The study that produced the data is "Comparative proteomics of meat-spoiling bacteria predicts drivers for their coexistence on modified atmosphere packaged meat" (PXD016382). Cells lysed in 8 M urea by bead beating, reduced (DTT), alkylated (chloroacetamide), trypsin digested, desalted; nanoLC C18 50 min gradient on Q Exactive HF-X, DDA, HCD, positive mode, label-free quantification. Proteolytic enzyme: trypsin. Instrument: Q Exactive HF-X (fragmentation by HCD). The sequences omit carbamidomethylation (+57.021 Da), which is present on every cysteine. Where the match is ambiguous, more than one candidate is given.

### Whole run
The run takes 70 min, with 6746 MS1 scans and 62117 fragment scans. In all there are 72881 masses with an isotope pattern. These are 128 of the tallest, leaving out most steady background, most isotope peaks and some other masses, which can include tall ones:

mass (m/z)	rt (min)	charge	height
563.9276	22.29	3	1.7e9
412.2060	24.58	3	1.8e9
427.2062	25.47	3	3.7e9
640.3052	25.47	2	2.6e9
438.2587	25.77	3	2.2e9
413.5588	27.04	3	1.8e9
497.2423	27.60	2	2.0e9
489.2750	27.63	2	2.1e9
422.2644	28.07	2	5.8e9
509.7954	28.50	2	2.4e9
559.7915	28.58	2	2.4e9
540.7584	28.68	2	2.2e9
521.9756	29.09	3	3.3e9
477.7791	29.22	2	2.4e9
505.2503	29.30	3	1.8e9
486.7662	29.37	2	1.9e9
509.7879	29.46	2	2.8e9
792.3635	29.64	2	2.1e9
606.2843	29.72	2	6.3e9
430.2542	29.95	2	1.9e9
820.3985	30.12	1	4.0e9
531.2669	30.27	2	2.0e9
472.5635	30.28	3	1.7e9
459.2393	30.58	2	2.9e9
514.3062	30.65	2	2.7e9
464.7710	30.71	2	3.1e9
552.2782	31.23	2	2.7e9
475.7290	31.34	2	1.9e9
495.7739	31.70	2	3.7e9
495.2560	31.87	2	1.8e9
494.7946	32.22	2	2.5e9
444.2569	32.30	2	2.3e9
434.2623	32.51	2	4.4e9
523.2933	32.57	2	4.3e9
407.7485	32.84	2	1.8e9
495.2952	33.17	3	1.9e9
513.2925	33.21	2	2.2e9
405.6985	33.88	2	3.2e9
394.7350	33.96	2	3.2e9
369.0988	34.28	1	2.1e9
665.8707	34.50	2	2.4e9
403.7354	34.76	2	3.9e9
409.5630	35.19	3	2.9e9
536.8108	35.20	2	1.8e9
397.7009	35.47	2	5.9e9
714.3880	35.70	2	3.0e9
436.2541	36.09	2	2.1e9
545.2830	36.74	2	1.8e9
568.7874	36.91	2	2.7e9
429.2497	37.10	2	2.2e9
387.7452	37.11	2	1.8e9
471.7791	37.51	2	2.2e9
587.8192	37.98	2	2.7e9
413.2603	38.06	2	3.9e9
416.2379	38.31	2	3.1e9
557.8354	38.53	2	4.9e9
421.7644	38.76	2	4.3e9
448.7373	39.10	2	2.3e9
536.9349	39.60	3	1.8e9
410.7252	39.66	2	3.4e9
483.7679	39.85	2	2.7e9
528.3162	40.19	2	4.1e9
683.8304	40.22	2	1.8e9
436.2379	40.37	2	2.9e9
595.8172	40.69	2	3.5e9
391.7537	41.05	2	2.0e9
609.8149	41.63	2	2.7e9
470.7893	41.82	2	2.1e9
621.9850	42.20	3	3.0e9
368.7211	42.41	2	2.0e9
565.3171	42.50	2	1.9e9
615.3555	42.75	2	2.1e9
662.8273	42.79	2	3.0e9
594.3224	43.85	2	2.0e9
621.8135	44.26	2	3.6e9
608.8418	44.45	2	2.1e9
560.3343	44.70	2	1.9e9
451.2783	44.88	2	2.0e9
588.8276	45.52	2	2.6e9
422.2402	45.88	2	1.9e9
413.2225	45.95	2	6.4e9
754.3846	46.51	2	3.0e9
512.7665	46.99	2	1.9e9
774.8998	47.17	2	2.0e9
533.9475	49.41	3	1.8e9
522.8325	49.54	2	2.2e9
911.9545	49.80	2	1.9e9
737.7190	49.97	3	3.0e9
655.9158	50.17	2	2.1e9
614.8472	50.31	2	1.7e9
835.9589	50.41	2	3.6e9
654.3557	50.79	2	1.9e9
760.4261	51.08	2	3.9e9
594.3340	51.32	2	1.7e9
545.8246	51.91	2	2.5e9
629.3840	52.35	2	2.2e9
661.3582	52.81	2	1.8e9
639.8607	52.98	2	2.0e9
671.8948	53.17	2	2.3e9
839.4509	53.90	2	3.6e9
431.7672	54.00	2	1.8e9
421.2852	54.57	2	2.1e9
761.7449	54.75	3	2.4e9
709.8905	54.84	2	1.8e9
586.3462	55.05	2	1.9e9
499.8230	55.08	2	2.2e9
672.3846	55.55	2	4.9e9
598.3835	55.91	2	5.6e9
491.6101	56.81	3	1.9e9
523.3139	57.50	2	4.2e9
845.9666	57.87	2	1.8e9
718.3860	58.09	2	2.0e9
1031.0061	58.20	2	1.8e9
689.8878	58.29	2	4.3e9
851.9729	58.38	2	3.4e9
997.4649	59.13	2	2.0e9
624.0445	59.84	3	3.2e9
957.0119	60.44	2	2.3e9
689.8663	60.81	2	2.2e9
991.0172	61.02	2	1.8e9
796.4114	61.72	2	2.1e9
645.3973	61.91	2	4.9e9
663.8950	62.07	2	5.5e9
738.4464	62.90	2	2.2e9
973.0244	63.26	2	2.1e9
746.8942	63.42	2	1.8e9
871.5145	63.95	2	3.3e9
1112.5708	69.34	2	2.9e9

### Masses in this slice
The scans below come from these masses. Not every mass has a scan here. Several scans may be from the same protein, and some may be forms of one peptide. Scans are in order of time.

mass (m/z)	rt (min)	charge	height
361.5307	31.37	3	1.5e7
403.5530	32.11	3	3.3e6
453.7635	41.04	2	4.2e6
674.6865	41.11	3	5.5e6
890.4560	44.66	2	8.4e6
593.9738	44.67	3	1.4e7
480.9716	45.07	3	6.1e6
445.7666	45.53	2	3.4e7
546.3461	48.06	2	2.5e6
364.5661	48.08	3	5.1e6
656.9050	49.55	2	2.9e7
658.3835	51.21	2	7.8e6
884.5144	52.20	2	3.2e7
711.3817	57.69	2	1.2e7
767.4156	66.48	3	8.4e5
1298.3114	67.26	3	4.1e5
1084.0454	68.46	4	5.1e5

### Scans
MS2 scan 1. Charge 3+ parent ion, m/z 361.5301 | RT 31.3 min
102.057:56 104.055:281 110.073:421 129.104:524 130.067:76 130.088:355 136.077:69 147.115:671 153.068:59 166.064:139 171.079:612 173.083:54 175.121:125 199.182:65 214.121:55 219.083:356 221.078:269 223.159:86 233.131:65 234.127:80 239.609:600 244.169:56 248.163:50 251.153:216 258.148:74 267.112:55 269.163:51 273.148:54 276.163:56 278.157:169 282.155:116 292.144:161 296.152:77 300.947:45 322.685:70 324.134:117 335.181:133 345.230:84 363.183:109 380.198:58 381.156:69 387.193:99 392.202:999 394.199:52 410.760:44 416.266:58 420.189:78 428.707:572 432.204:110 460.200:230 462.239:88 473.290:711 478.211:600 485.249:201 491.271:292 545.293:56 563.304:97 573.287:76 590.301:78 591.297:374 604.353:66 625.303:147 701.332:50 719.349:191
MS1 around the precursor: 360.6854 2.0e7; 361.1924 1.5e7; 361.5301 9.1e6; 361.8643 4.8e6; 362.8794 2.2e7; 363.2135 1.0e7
Peak annotations:
- y1 +K, 147.115
- y4 +WQE, 590.301
- y5 +E, 719.349
- y6 2+ +H, 428.707
- y7 2+ +I, 485.249
- y1-H2O, 129.104
- y1-NH3, 130.088
- y2-H2O, 258.148
- y3-NH3, 387.193
- y5-H2O, 701.332
- y6-NH3 2+, 420.189
- a2, 199.182
- internal-IHE, 380.198
- imm E, 102.057
- imm H, 110.073
Best hit: LIHEWQEK - very high, 98%
Source protein: tRNA (guanine-N(1)-)-methyltransferase (trmD, A0A7Z8CY75)

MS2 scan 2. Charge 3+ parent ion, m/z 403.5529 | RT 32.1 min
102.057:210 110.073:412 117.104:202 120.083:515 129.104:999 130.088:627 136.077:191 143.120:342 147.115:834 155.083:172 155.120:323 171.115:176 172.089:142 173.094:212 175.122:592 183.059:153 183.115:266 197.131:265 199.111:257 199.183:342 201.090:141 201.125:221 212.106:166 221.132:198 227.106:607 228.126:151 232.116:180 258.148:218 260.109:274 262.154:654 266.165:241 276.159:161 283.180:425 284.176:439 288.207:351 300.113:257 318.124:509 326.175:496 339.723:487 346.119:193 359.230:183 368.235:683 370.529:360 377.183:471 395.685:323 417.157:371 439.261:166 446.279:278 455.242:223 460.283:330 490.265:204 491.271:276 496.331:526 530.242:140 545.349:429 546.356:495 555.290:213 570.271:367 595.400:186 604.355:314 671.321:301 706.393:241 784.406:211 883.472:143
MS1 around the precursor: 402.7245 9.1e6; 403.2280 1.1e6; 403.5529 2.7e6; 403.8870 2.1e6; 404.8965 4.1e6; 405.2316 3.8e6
Peak annotations:
- y1 +K, 147.115
- y2 +H, 284.176
- y4 +GN, 455.242
- y4 2+, 228.126
- y5 +N(deam), 570.271
- y6 +T, 671.321
- y7 +L, 784.406
- y8 +V, 883.472
- y10 2+ +PE, 555.290
- y10 3+, 370.529
- b2 +VP, 197.131
- b3 +E, 326.175
- y1-H2O, 129.104
- y1-NH3, 130.088
- y2-H2O, 266.165
- internal-PEVL, 439.261
- imm E, 102.057
- imm H, 110.073
Best hit: VPEVLTN(deam)GNHK - very high, 98%
Source protein: tRNA (guanine-N(1)-)-methyltransferase (trmD, A0A7Z8CY75)

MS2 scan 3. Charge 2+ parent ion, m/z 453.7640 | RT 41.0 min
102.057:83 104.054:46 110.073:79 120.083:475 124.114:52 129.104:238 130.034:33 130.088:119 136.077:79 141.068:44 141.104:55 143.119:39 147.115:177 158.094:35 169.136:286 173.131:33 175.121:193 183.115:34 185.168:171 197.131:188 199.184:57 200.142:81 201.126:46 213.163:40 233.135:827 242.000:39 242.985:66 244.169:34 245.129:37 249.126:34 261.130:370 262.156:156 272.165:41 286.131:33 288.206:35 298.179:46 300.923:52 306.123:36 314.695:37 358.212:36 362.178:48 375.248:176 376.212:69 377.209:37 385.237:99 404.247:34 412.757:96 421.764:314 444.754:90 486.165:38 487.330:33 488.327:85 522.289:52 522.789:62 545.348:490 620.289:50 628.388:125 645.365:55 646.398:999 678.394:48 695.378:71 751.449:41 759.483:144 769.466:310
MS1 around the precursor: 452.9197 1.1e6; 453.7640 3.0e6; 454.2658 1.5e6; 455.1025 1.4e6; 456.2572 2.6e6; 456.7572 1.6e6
Peak annotations:
- y1 +R, 175.121
- y2 +S, 262.156
- y4 +LI, 488.327
- y5 +G, 545.348
- y6 +T, 646.398
- y7 +L, 759.483
- b2 +M(ox)L, 261.130
- b3 +T, 362.178
- y1-NH3, 158.094
- y2-NH3, 245.129
- y3-NH3, 358.212
- y6-H2O, 628.388
- y6-H2O 2+, 314.695
- b2-CH4SO, 197.131
- b3-CH4SO, 298.179
- a2, 233.135
- parent-CH4SO 2+, 421.764
- parent-H2O 2+, 444.754
- internal-IS-CO, 173.131
- internal-IS-H2O, 183.115
- internal-IS, 201.126
- internal-LTG, 272.165
- imm M, 104.054
Best hit: M(ox)LTGLISR - very high, 99%
Source protein: Multidrug ABC transporter ATP-binding protein (CKN69_07215, A0A7Z8D0L5)

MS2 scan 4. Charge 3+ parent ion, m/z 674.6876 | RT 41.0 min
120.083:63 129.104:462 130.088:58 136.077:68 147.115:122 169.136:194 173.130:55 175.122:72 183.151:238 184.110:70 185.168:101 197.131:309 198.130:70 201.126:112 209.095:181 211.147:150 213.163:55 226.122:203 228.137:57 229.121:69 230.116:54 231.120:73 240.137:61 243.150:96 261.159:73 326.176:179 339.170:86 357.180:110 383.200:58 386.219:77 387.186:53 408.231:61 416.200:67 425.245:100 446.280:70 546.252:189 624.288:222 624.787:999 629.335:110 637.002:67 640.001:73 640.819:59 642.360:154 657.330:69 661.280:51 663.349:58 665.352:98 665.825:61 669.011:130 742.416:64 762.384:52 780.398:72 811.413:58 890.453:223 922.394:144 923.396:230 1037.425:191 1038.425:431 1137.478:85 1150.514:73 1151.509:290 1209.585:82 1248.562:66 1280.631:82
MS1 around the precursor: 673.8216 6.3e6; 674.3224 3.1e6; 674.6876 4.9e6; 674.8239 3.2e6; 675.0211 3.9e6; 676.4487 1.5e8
Peak annotations:
- y1 +K, 147.115
- y2 +N, 261.159
- y3 +F, 408.231
- y6 +DKE, 780.398
- y10, 1209.585
- y11 +A, 1280.631
- y11 2+, 640.819
- y14 2+ +VEI, 811.413
- y16 2+ +GT, 890.453
- b2 +NK, 243.150
- b6, 629.335
- b7 +I, 742.416
- y1-H2O, 129.104
- y1-NH3, 130.088
- y6-H2O, 762.384
- b2-NH3, 226.122
- parent-NH3 3+, 669.011
- imm F, 120.083
Best hit: NKGTVEIASNDLDKEFNK - very high, 99%
Source protein: a variant or close relative of Multidrug ABC transporter ATP-binding protein (CKN69_07215, A0A7Z8D0L5)
Likely interfering peptide: VPLDGGFDCPNR, 2+, precursor 673.82. Ions: y1 175.122, b2 197.131, y3 386.219, b4 425.245, y4 546.252, y5 661.280, y8 922.394, y9 1037.425, y10 1150.514

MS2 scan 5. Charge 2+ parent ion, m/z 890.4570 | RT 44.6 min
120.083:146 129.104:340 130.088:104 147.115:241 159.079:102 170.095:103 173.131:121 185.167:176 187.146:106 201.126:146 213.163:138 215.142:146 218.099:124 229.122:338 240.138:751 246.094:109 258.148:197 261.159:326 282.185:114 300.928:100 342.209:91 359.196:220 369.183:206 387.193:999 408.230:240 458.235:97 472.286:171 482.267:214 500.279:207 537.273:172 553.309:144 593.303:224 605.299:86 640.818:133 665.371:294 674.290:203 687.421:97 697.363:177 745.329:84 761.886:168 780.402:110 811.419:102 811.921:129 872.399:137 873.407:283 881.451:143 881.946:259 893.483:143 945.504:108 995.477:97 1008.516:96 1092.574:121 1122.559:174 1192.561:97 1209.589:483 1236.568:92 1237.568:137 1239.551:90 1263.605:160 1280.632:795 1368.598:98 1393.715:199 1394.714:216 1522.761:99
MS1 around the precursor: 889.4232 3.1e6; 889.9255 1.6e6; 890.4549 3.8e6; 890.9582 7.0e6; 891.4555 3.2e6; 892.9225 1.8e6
Against scan 4, this peptide measures about 242.14 Da lighter. The peaks in common include that scan's y1, y2, y3, y6, y10, y11, y11 2+ and y14 2+. Moved by the same mass: scan 4's b6 to 387.193 (b4 here), b7 to 500.279 (b5 here).
Peak annotations:
- y1 +K, 147.115
- y2 +N, 261.159
- y3 +F, 408.230
- y4 +E, 537.273
- y5 +K, 665.371
- y6 +D, 780.402
- y7 +L, 893.483
- y8 +D, 1008.516
- y9 +N, 1122.559
- y10 +S, 1209.589
- y10 2+, 605.299
- y11 +A, 1280.632
- y11 2+, 640.818
- y12 +I, 1393.715
- y12 2+, 697.363
- y13 +E, 1522.761
- y13 2+, 761.886
- y14 2+ +V, 811.419
- b2 +GT, 159.079
- b3 +V, 258.148
- b4 +E, 387.193
- b5 +I, 500.279
- y1-H2O, 129.104
- y1-NH3, 130.088
- y10-NH3, 1192.561
- y11-NH3, 1263.605
- b3-H2O, 240.138
- b4-H2O, 369.183
- b5-H2O, 482.267
- b6-H2O, 553.309
- a4, 359.196
- a5, 472.286
- parent-H2O 2+, 881.451
- parent-NH3 2+, 881.946
- internal-TV-CO, 173.131
- internal-TV, 201.126
- internal-VE, 229.122
- internal-VEI, 342.209
- imm F, 120.083
- y14 2+ M+1, 811.921
- y12 M+1, 1394.714
Best hit: GTVEIASNDLDKEFNK - very high, 99%
Source protein: a variant or close relative of Multidrug ABC transporter ATP-binding protein (CKN69_07215, A0A7Z8D0L5)

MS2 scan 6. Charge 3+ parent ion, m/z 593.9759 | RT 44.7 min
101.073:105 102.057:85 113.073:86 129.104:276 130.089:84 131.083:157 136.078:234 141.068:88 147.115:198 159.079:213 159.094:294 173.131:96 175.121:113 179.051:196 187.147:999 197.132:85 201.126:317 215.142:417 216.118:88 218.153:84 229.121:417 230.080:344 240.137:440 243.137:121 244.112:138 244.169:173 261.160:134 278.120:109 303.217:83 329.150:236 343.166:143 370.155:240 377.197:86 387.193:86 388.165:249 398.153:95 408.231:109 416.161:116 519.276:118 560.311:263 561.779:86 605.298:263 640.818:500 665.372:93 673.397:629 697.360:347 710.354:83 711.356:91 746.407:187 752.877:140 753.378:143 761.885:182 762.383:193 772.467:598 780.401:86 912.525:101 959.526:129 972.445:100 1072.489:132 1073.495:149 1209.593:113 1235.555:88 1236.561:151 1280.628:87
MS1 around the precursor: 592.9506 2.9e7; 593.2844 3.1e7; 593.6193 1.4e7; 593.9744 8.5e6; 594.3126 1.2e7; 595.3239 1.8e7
Same neutral mass as scan 5, in a different charge state and at about the same time. Shared peaks include scan 5's y5, y6, y10, y10 2+, y11, y11 2+, y12 2+ and y13 2+.
Peak annotations:
- y1 +K, 147.115
- y2 +N, 261.160
- y2 2+, 131.083
- y3 +F, 408.231
- y5 +KE, 665.372
- y6 +D, 780.401
- y9 2+ +NDL, 561.779
- y10 +S, 1209.593
- y10 2+, 605.298
- y11 +A, 1280.628
- y11 2+, 640.818
- y12 2+ +I, 697.360
- y13 2+ +E, 761.885
- b2 +GT, 159.079
- b4 +VE, 387.193
- y1-H2O, 129.104
- y1-NH3, 130.089
- y6-H2O, 762.383
- y13-H2O 2+, 752.877
- y13-NH3 2+, 753.378
- b2-H2O, 141.068
- b3-H2O, 240.137
- internal-NDL, 343.166
- imm E, 102.057
Best hit: GTVEIASNDLDKEFNK - high, 90%
Source protein: a variant or close relative of Multidrug ABC transporter ATP-binding protein (CKN69_07215, A0A7Z8D0L5)

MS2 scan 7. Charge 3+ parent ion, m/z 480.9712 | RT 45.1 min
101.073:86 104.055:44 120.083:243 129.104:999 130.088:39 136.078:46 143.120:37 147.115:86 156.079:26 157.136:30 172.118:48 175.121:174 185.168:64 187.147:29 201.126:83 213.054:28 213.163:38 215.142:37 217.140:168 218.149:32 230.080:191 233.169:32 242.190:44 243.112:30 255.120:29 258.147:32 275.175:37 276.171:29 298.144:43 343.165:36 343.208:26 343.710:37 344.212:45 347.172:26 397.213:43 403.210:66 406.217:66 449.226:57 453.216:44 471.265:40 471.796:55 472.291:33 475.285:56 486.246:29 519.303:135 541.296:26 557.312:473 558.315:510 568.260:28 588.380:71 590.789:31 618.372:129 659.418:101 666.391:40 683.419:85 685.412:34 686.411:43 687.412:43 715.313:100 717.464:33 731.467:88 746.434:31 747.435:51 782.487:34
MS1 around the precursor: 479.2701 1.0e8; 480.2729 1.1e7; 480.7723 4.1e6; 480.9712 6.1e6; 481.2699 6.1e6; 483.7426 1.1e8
Peak annotations: no ion series assigned
Best hit: none found

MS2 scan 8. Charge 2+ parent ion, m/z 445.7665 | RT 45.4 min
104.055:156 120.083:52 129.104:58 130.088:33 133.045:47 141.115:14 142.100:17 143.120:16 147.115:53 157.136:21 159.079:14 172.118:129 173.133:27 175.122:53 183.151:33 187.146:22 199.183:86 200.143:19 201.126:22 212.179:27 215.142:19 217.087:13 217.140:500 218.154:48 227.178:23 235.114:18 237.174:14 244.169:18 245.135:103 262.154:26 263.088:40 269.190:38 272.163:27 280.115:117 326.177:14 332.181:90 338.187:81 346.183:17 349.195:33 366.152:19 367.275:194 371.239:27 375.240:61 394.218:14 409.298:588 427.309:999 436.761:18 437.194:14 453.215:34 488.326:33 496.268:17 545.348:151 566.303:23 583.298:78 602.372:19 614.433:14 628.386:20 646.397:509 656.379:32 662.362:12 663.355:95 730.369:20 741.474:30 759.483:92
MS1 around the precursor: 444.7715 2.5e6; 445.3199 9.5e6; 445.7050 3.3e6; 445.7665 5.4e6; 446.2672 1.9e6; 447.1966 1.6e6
Against scan 3, this peptide measures about 16.00 Da lighter. Shared peaks include that scan's y1, y2, y4, y5, y6 and y7. Shifted by that mass: that scan's b2 to 245.135, b3 to 346.183.
Peak annotations:
- y1 +R, 175.122
- y2 +S, 262.154
- y3 +I, 375.240
- y4 +L, 488.326
- y5 +G, 545.348
- y6 +T, 646.397
- y7 +L, 759.483
- b2 +ML, 245.135
- b3 +T, 346.183
- y6-H2O, 628.386
- y7-H2O, 741.474
- y7-H2O 2+, 371.239
- a2, 217.140
- parent-H2O 2+, 436.761
- internal-LTG, 272.163
- imm M, 104.055
Best hit: MLTGLISR - very high, 99%
Source protein: Multidrug ABC transporter ATP-binding protein (CKN69_07215, A0A7Z8D0L5)
Likely interfering peptide: CFSFMAK, 2+, precursor 445.70. Ions: y1 147.115, y2 218.154, y3 349.195, y4 496.268, y5 583.298, y6 730.369

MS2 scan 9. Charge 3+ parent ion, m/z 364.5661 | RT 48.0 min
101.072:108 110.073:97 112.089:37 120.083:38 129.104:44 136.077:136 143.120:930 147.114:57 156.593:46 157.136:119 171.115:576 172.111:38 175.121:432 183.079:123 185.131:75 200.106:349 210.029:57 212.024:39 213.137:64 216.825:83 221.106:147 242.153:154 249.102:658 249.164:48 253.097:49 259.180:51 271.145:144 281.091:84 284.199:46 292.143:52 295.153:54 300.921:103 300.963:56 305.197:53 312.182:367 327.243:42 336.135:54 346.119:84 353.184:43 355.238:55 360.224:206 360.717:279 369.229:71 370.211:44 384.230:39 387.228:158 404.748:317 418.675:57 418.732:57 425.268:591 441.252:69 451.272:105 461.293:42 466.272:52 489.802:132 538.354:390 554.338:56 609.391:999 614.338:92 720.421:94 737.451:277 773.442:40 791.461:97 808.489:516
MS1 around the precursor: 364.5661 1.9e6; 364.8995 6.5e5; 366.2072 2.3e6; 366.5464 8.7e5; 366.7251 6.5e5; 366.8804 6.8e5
Peak annotations:
- y1 +R, 175.121
- y2 +H, 312.182
- y2 2+, 156.593
- y3 +L, 425.268
- y3 2+, 213.137
- y4 +L, 538.354
- y5 +A, 609.391
- y5 2+, 305.197
- y6 +Q, 737.451
- y6 2+, 369.229
- y7 +A, 808.489
- y7 2+, 404.748
- y8 2+ +I, 461.293
- y9 2+ +G, 489.802
- b2 +LG, 171.115
- b3 +I, 284.199
- b4 +A, 355.238
- b6 +QA, 554.338
- y2-NH3, 295.153
- y6-NH3, 720.421
- y6-NH3 2+, 360.717
- y7-NH3, 791.461
- b5-NH3, 466.272
- a2, 143.120
- a4, 327.243
- internal-IA-CO, 157.136
- internal-AQ-CO, 172.111
- internal-IA, 185.131
- internal-AQ, 200.106
- internal-GIA, 242.153
- internal-AQA, 271.145
- internal-GIAQ, 370.211
- internal-IAQA, 384.230
- imm Q, 101.072
- imm H, 110.073
- imm R-NH3, 112.089
Best hit: LGIAQALLHR - very high, 99%
Source protein: Multidrug ABC transporter ATP-binding protein (CKN69_07215, A0A7Z8D0L5)

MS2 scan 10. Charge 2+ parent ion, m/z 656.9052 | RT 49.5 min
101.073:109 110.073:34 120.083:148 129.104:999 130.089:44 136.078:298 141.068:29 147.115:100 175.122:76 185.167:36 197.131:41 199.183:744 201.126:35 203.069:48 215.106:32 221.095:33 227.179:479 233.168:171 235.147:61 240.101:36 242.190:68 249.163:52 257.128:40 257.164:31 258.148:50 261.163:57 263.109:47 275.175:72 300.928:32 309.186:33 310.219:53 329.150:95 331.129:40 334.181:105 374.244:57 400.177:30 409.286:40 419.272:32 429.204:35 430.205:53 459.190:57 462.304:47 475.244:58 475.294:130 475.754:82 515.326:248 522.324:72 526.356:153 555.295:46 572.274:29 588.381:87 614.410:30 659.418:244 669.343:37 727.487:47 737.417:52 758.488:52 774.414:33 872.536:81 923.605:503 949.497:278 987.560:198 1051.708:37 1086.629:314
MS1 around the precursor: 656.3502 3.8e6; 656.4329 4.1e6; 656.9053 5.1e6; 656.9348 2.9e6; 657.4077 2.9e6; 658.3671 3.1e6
Peak annotations:
- y1 +K, 147.115
- y2 +Q, 275.175
- y3 +V, 374.244
- y4 +T, 475.294
- y5 +I, 588.381
- y6 +A, 659.418
- y7 +V, 758.488
- y8 +N, 872.536
- y9 +D, 987.560
- y10 +V, 1086.629
- b2 +LI, 227.179
- y1-H2O, 129.104
- y1-NH3, 130.089
- y2-H2O, 257.164
- y2-NH3, 258.148
- a2, 199.183
- internal-VDN, 329.150
- imm Q, 101.073
Best hit: LIVDNVAITVQK - very high, 99%
Source protein: Multidrug ABC transporter ATP-binding protein (CKN69_07215, A0A7Z8D0L5)
Likely interfering peptide: SDQQILGYIPDNTPIHR, 3+, precursor 656.35. Ions: y1 175.122, b2 203.069, b3 331.129, b4 459.190, y4 522.324, b5 572.274, y6 737.417, y8 949.497

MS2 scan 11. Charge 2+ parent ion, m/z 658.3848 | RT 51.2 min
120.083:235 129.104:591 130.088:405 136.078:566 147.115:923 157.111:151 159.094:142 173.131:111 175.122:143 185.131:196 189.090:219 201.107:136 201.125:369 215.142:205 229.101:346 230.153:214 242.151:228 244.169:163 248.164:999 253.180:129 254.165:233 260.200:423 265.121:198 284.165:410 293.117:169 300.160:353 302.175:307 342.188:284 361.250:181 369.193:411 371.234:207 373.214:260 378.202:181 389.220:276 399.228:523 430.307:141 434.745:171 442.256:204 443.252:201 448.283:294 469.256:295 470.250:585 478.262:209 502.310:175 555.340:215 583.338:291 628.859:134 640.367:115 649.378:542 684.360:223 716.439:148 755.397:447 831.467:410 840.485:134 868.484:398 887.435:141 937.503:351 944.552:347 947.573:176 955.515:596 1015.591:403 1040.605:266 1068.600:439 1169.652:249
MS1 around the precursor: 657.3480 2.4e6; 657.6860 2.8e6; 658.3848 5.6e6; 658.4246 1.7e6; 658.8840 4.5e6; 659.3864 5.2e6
Peak annotations:
- y1 +K, 147.115
- y2 +T, 248.164
- y3 +L, 361.250
- y4 +S, 448.283
- y9, 947.573
- b2 +RP, 254.165
- b3 +D, 369.193
- b6 +MLA, 684.360
- b7 +A, 755.397
- b7 2+, 378.202
- b8 +L, 868.484
- b8 2+, 434.745
- b9 +S, 955.515
- b9 2+, 478.262
- b10 +L, 1068.600
- b11 +T, 1169.652
- y1-H2O, 129.104
- y1-NH3, 130.088
- y2-H2O, 230.153
- b9-H2O, 937.503
- b9-H2O 2+, 469.256
- a8, 840.485
- a10, 1040.605
- parent-H2O 2+, 649.378
- internal-LS-CO, 173.131
- internal-LA, 185.131
- internal-LS, 201.125
- internal-LT, 215.142
Best hit: RPDMLAALSLTK - very high, 99%
Source protein: tRNA (guanine-N(1)-)-methyltransferase (trmD, A0A7Z8CY75)
Likely interfering peptide: TSLAIDTILNQK, 2+, precursor 658.88. Ions: b2 189.090, b3 302.175, b4 373.214, y3 389.220, y6 716.439, y7 831.467, y8 944.552, y9 1015.591

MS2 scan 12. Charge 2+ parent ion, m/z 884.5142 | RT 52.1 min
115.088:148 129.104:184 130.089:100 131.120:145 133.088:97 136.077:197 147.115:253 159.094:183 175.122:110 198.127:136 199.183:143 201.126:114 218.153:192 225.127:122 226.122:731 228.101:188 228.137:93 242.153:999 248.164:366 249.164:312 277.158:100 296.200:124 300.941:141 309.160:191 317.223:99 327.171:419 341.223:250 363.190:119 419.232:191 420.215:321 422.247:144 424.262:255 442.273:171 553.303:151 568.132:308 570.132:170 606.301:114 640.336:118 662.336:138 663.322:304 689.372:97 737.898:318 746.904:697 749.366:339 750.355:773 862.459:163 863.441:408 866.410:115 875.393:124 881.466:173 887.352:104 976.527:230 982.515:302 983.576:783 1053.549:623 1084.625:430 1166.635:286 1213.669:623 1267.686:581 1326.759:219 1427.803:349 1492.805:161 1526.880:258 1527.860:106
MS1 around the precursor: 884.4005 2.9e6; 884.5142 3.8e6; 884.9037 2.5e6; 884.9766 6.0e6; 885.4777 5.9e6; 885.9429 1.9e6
Peak annotations:
- y1 +R, 175.122
- y8, 983.576
- y9 +T, 1084.625
- y10 +E, 1213.669
- y11 +I, 1326.759
- y12 +T, 1427.803
- y13 +V, 1526.880
- b2 +IQ, 242.153
- b3 +V, 341.223
- b4 +T, 442.273
- b2-NH3, 225.127
- b4-H2O, 424.262
- internal-TPQ-H2O, 309.160
- internal-TPQ, 327.171
Best hit: IQVTIETPQQTLLQR - very high, 99%
Source protein: Multidrug ABC transporter ATP-binding protein (CKN69_07215, A0A7Z8D0L5)
Likely interfering peptide: IYPQTIATYNTWVAK, 2+, precursor 884.98. Ions: y1 147.115, y2 218.153, b2 277.158, y3 317.223, y7 881.466, y8 982.515, y9 1053.549, y10 1166.635, y11 1267.686, y13 1492.805

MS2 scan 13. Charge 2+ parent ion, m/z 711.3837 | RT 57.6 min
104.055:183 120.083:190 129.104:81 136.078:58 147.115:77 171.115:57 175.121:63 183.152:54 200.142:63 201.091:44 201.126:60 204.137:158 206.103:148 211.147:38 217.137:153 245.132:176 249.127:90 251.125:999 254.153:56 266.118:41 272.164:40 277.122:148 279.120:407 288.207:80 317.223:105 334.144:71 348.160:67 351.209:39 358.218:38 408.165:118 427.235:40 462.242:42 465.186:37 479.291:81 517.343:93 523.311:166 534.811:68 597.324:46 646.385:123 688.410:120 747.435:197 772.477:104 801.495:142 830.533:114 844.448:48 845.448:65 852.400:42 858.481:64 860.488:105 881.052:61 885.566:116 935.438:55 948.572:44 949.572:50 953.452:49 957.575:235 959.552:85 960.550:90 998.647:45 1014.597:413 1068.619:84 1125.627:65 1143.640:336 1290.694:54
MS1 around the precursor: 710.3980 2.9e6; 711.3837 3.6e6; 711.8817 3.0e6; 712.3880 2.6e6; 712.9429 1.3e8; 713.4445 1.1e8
Peak annotations:
- y1 +K, 147.115
- y2 +G, 204.137
- y3 +L, 317.223
- y5 +SI, 517.343
- y6 +E, 646.385
- y7 +T, 747.435
- y9 +PL, 957.575
- y9 2+, 479.291
- y10 +G, 1014.597
- y11 +E, 1143.640
- b2 +MF, 279.120
- b3 +E, 408.165
- b4 +G, 465.186
- y1-H2O, 129.104
- y11-H2O, 1125.627
- a2, 251.125
- internal-LG, 171.115
- internal-PL-CO, 183.152
- internal-SI, 201.126
- internal-PL, 211.147
- internal-FE-CO, 249.127
- internal-FE, 277.122
- internal-FEG, 334.144
- imm M, 104.055
- imm F, 120.083
Best hit: MFEGPLTESILGK - very high, 99%
Source protein: tRNA (guanine-N(1)-)-methyltransferase (trmD, A0A7Z8CY75)

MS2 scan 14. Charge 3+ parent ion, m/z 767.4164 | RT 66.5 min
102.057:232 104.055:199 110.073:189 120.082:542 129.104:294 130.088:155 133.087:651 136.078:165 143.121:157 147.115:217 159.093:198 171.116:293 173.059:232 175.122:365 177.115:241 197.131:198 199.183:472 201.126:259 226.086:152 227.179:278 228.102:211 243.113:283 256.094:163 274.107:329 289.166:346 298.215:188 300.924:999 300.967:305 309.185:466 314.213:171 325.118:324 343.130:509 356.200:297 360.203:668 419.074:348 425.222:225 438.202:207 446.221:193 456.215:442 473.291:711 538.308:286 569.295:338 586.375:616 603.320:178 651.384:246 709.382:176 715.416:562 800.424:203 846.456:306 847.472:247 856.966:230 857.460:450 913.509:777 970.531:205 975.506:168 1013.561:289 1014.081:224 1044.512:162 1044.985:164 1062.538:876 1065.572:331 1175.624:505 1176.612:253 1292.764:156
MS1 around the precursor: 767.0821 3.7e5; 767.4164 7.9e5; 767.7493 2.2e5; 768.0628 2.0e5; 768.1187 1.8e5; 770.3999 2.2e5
Peak annotations:
- y1 +R, 175.122
- y2 +N, 289.166
- y3 +A, 360.203
- y4 +L, 473.291
- y5 +L, 586.375
- y6 +E, 715.416
- y7 +M, 846.456
- y8 +E, 975.506
- y9 +S, 1062.538
- y10 +L, 1175.624
- y14 2+, 800.424
- y15 2+ +I, 856.966
- y16 2+ +L, 913.509
- y18 2+ +SI, 1013.561
- b2 +DG, 173.059
- b3 +T, 274.107
- b3-H2O, 256.094
- b4-H2O, 343.130
- b5-H2O, 456.215
- b6-H2O, 569.295
- internal-IL-CO, 199.183
- internal-SI, 201.126
- internal-IL, 227.179
- internal-LLA, 298.215
- internal-SIL, 314.213
- internal-ISSH, 425.222
- imm E, 102.057
- imm M, 104.055
- imm H, 110.073
- y15 2+ M+1, 857.460
Best hit: DGTSILISSHLLSEMELLANR selected as M+1 - very high, 99%
Source protein: Multidrug ABC transporter ATP-binding protein (CKN69_07215, A0A7Z8D0L5)

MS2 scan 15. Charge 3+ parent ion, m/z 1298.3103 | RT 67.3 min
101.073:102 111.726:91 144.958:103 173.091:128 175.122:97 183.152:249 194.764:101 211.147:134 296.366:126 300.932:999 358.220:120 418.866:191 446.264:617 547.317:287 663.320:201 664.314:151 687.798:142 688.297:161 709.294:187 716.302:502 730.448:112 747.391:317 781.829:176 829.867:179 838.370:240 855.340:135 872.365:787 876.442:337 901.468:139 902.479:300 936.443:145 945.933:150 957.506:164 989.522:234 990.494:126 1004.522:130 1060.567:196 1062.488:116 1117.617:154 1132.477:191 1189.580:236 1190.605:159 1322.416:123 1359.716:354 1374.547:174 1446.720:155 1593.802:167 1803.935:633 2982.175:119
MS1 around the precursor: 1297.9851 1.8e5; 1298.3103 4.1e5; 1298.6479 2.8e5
Peak annotations:
- y4, 446.264
- y5 +T, 547.317
- y7 +AE, 747.391
- y8 +E, 876.442
- y9 +I, 989.522
- y10 +A, 1060.567
- y11 +E, 1189.580
- y13 +GI, 1359.716
- y14 +S, 1446.720
- y15 +F, 1593.802
- y17 +PI, 1803.935
- y17 2+, 902.479
- b6, 709.294
- b7 +Y, 872.365
- b9 +PY, 1132.477
- b13, 1374.547
- b13 2+, 687.798
- b14 2+ +G, 716.302
- b15 2+ +M, 781.829
- b16 2+ +L, 838.370
- y18-H2O 2+, 957.506
- b7-NH3, 855.340
- b16-NH3 2+, 829.867
- b18-H2O 2+, 936.443
- internal-TA, 173.091
- internal-PI-CO, 183.152
- internal-PI, 211.147
- internal-MLL, 358.220
- imm Q, 101.073
- b13 2+ M+1, 688.297
Best hit: HQNVDDYPYGGGAGMLLTAQPIFSGIEAIEAETPTTK selected as M+1 - moderate, 70%; or HQNVDDYPYGGGAGMLLTAQ(deam)PIFSGIEAIEAETPTTK - very low, 30%
Deamidation and a 13C precursor both add about 1 Da.
Source protein: tRNA (guanine-N(1)-)-methyltransferase (trmD, A0A7Z8CY75)

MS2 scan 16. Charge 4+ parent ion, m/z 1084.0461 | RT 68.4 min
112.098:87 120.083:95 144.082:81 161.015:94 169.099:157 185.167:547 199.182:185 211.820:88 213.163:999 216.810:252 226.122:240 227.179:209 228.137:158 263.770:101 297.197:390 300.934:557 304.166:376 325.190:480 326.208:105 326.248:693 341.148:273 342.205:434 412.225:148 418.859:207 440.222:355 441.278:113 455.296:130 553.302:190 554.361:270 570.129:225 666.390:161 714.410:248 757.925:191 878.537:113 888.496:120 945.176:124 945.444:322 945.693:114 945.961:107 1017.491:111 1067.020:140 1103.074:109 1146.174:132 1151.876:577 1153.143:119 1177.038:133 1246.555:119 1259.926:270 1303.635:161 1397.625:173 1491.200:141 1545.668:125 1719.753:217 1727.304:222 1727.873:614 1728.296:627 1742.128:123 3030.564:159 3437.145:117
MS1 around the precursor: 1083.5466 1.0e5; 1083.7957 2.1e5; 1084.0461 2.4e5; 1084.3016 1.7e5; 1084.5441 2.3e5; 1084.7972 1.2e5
Peak annotations:
- y2 +ER, 304.166
- y12, 1545.668
- y23 2+, 1397.625
- y29 2+, 1727.304
- y29 3+, 1151.876
- y33 3+, 1259.926
- b2 +VI, 213.163
- b3 +L, 326.248
- b5 +LD, 554.361
- b9, 878.537
- y15-H2O 2+, 945.961
- a2, 185.167
- internal-PAG, 226.122
- internal-AGV, 228.137
- internal-PAGV, 325.190
- internal-DPAG, 341.148
- internal-LLD, 342.205
- imm F, 120.083
Best hit: VILLDPAGVPFTQSVAEELANEEHLIFICGHYEGYDER selected as M+2 - low, 55%; or something else - low, 45%
Source protein: tRNA (guanine-N(1)-)-methyltransferase (trmD, A0A7Z8CY75), if the peptide is right

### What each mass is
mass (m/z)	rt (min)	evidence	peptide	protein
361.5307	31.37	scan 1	LIHEWQEK	trmD
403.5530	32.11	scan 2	VPEVLTN(deam)GNHK	trmD
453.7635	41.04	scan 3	M(ox)LTGLISR	Multidrug ABC transporter ATP-binding protein (A0A7Z8D0L5)
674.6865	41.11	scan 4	NKGTVEIASNDLDKEFNK	a variant or close relative of Multidrug ABC transporter ATP-binding protein (A0A7Z8D0L5)
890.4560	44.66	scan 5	GTVEIASNDLDKEFNK	a variant or close relative of Multidrug ABC transporter ATP-binding protein (A0A7Z8D0L5)
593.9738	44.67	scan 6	GTVEIASNDLDKEFNK	a variant or close relative of Multidrug ABC transporter ATP-binding protein (A0A7Z8D0L5)
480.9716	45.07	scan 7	unassigned	-
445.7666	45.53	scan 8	MLTGLISR	Multidrug ABC transporter ATP-binding protein (A0A7Z8D0L5)
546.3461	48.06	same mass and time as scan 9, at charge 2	LGIAQALLHR	Multidrug ABC transporter ATP-binding protein (A0A7Z8D0L5)
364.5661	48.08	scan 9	LGIAQALLHR	Multidrug ABC transporter ATP-binding protein (A0A7Z8D0L5)
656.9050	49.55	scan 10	LIVDNVAITVQK	Multidrug ABC transporter ATP-binding protein (A0A7Z8D0L5)
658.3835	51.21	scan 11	RPDMLAALSLTK	trmD
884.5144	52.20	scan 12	IQVTIETPQQTLLQR	Multidrug ABC transporter ATP-binding protein (A0A7Z8D0L5)
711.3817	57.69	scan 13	MFEGPLTESILGK	trmD
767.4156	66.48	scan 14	DGTSILISSHLLSEMELLANR selected as M+1	Multidrug ABC transporter ATP-binding protein (A0A7Z8D0L5)
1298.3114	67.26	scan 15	HQNVDDYPYGGGAGMLLTAQPIFSGIEAIEAETPTTK selected as M+1 (uncertain)	trmD
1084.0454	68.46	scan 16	VILLDPAGVPFTQSVAEELANEEHLIFICGHYEGYDER selected as M+2 (uncertain)	trmD, if the peptide is right

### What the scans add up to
- Scans 1, 2, 11, 13 and 15: 5 peptides of tRNA (guanine-N(1)-)-methyltransferase (trmD, A0A7Z8CY75). These scans cover residues 12-24, 46-82, 192-210 and 220-231 of its 245 residues. Scan 16 may belong here too.
- Scans 3, 4, 5, 6, 8, 9, 10, 12 and 14: 7 peptides of Multidrug ABC transporter ATP-binding protein (CKN69_07215, A0A7Z8D0L5) or of its close relatives.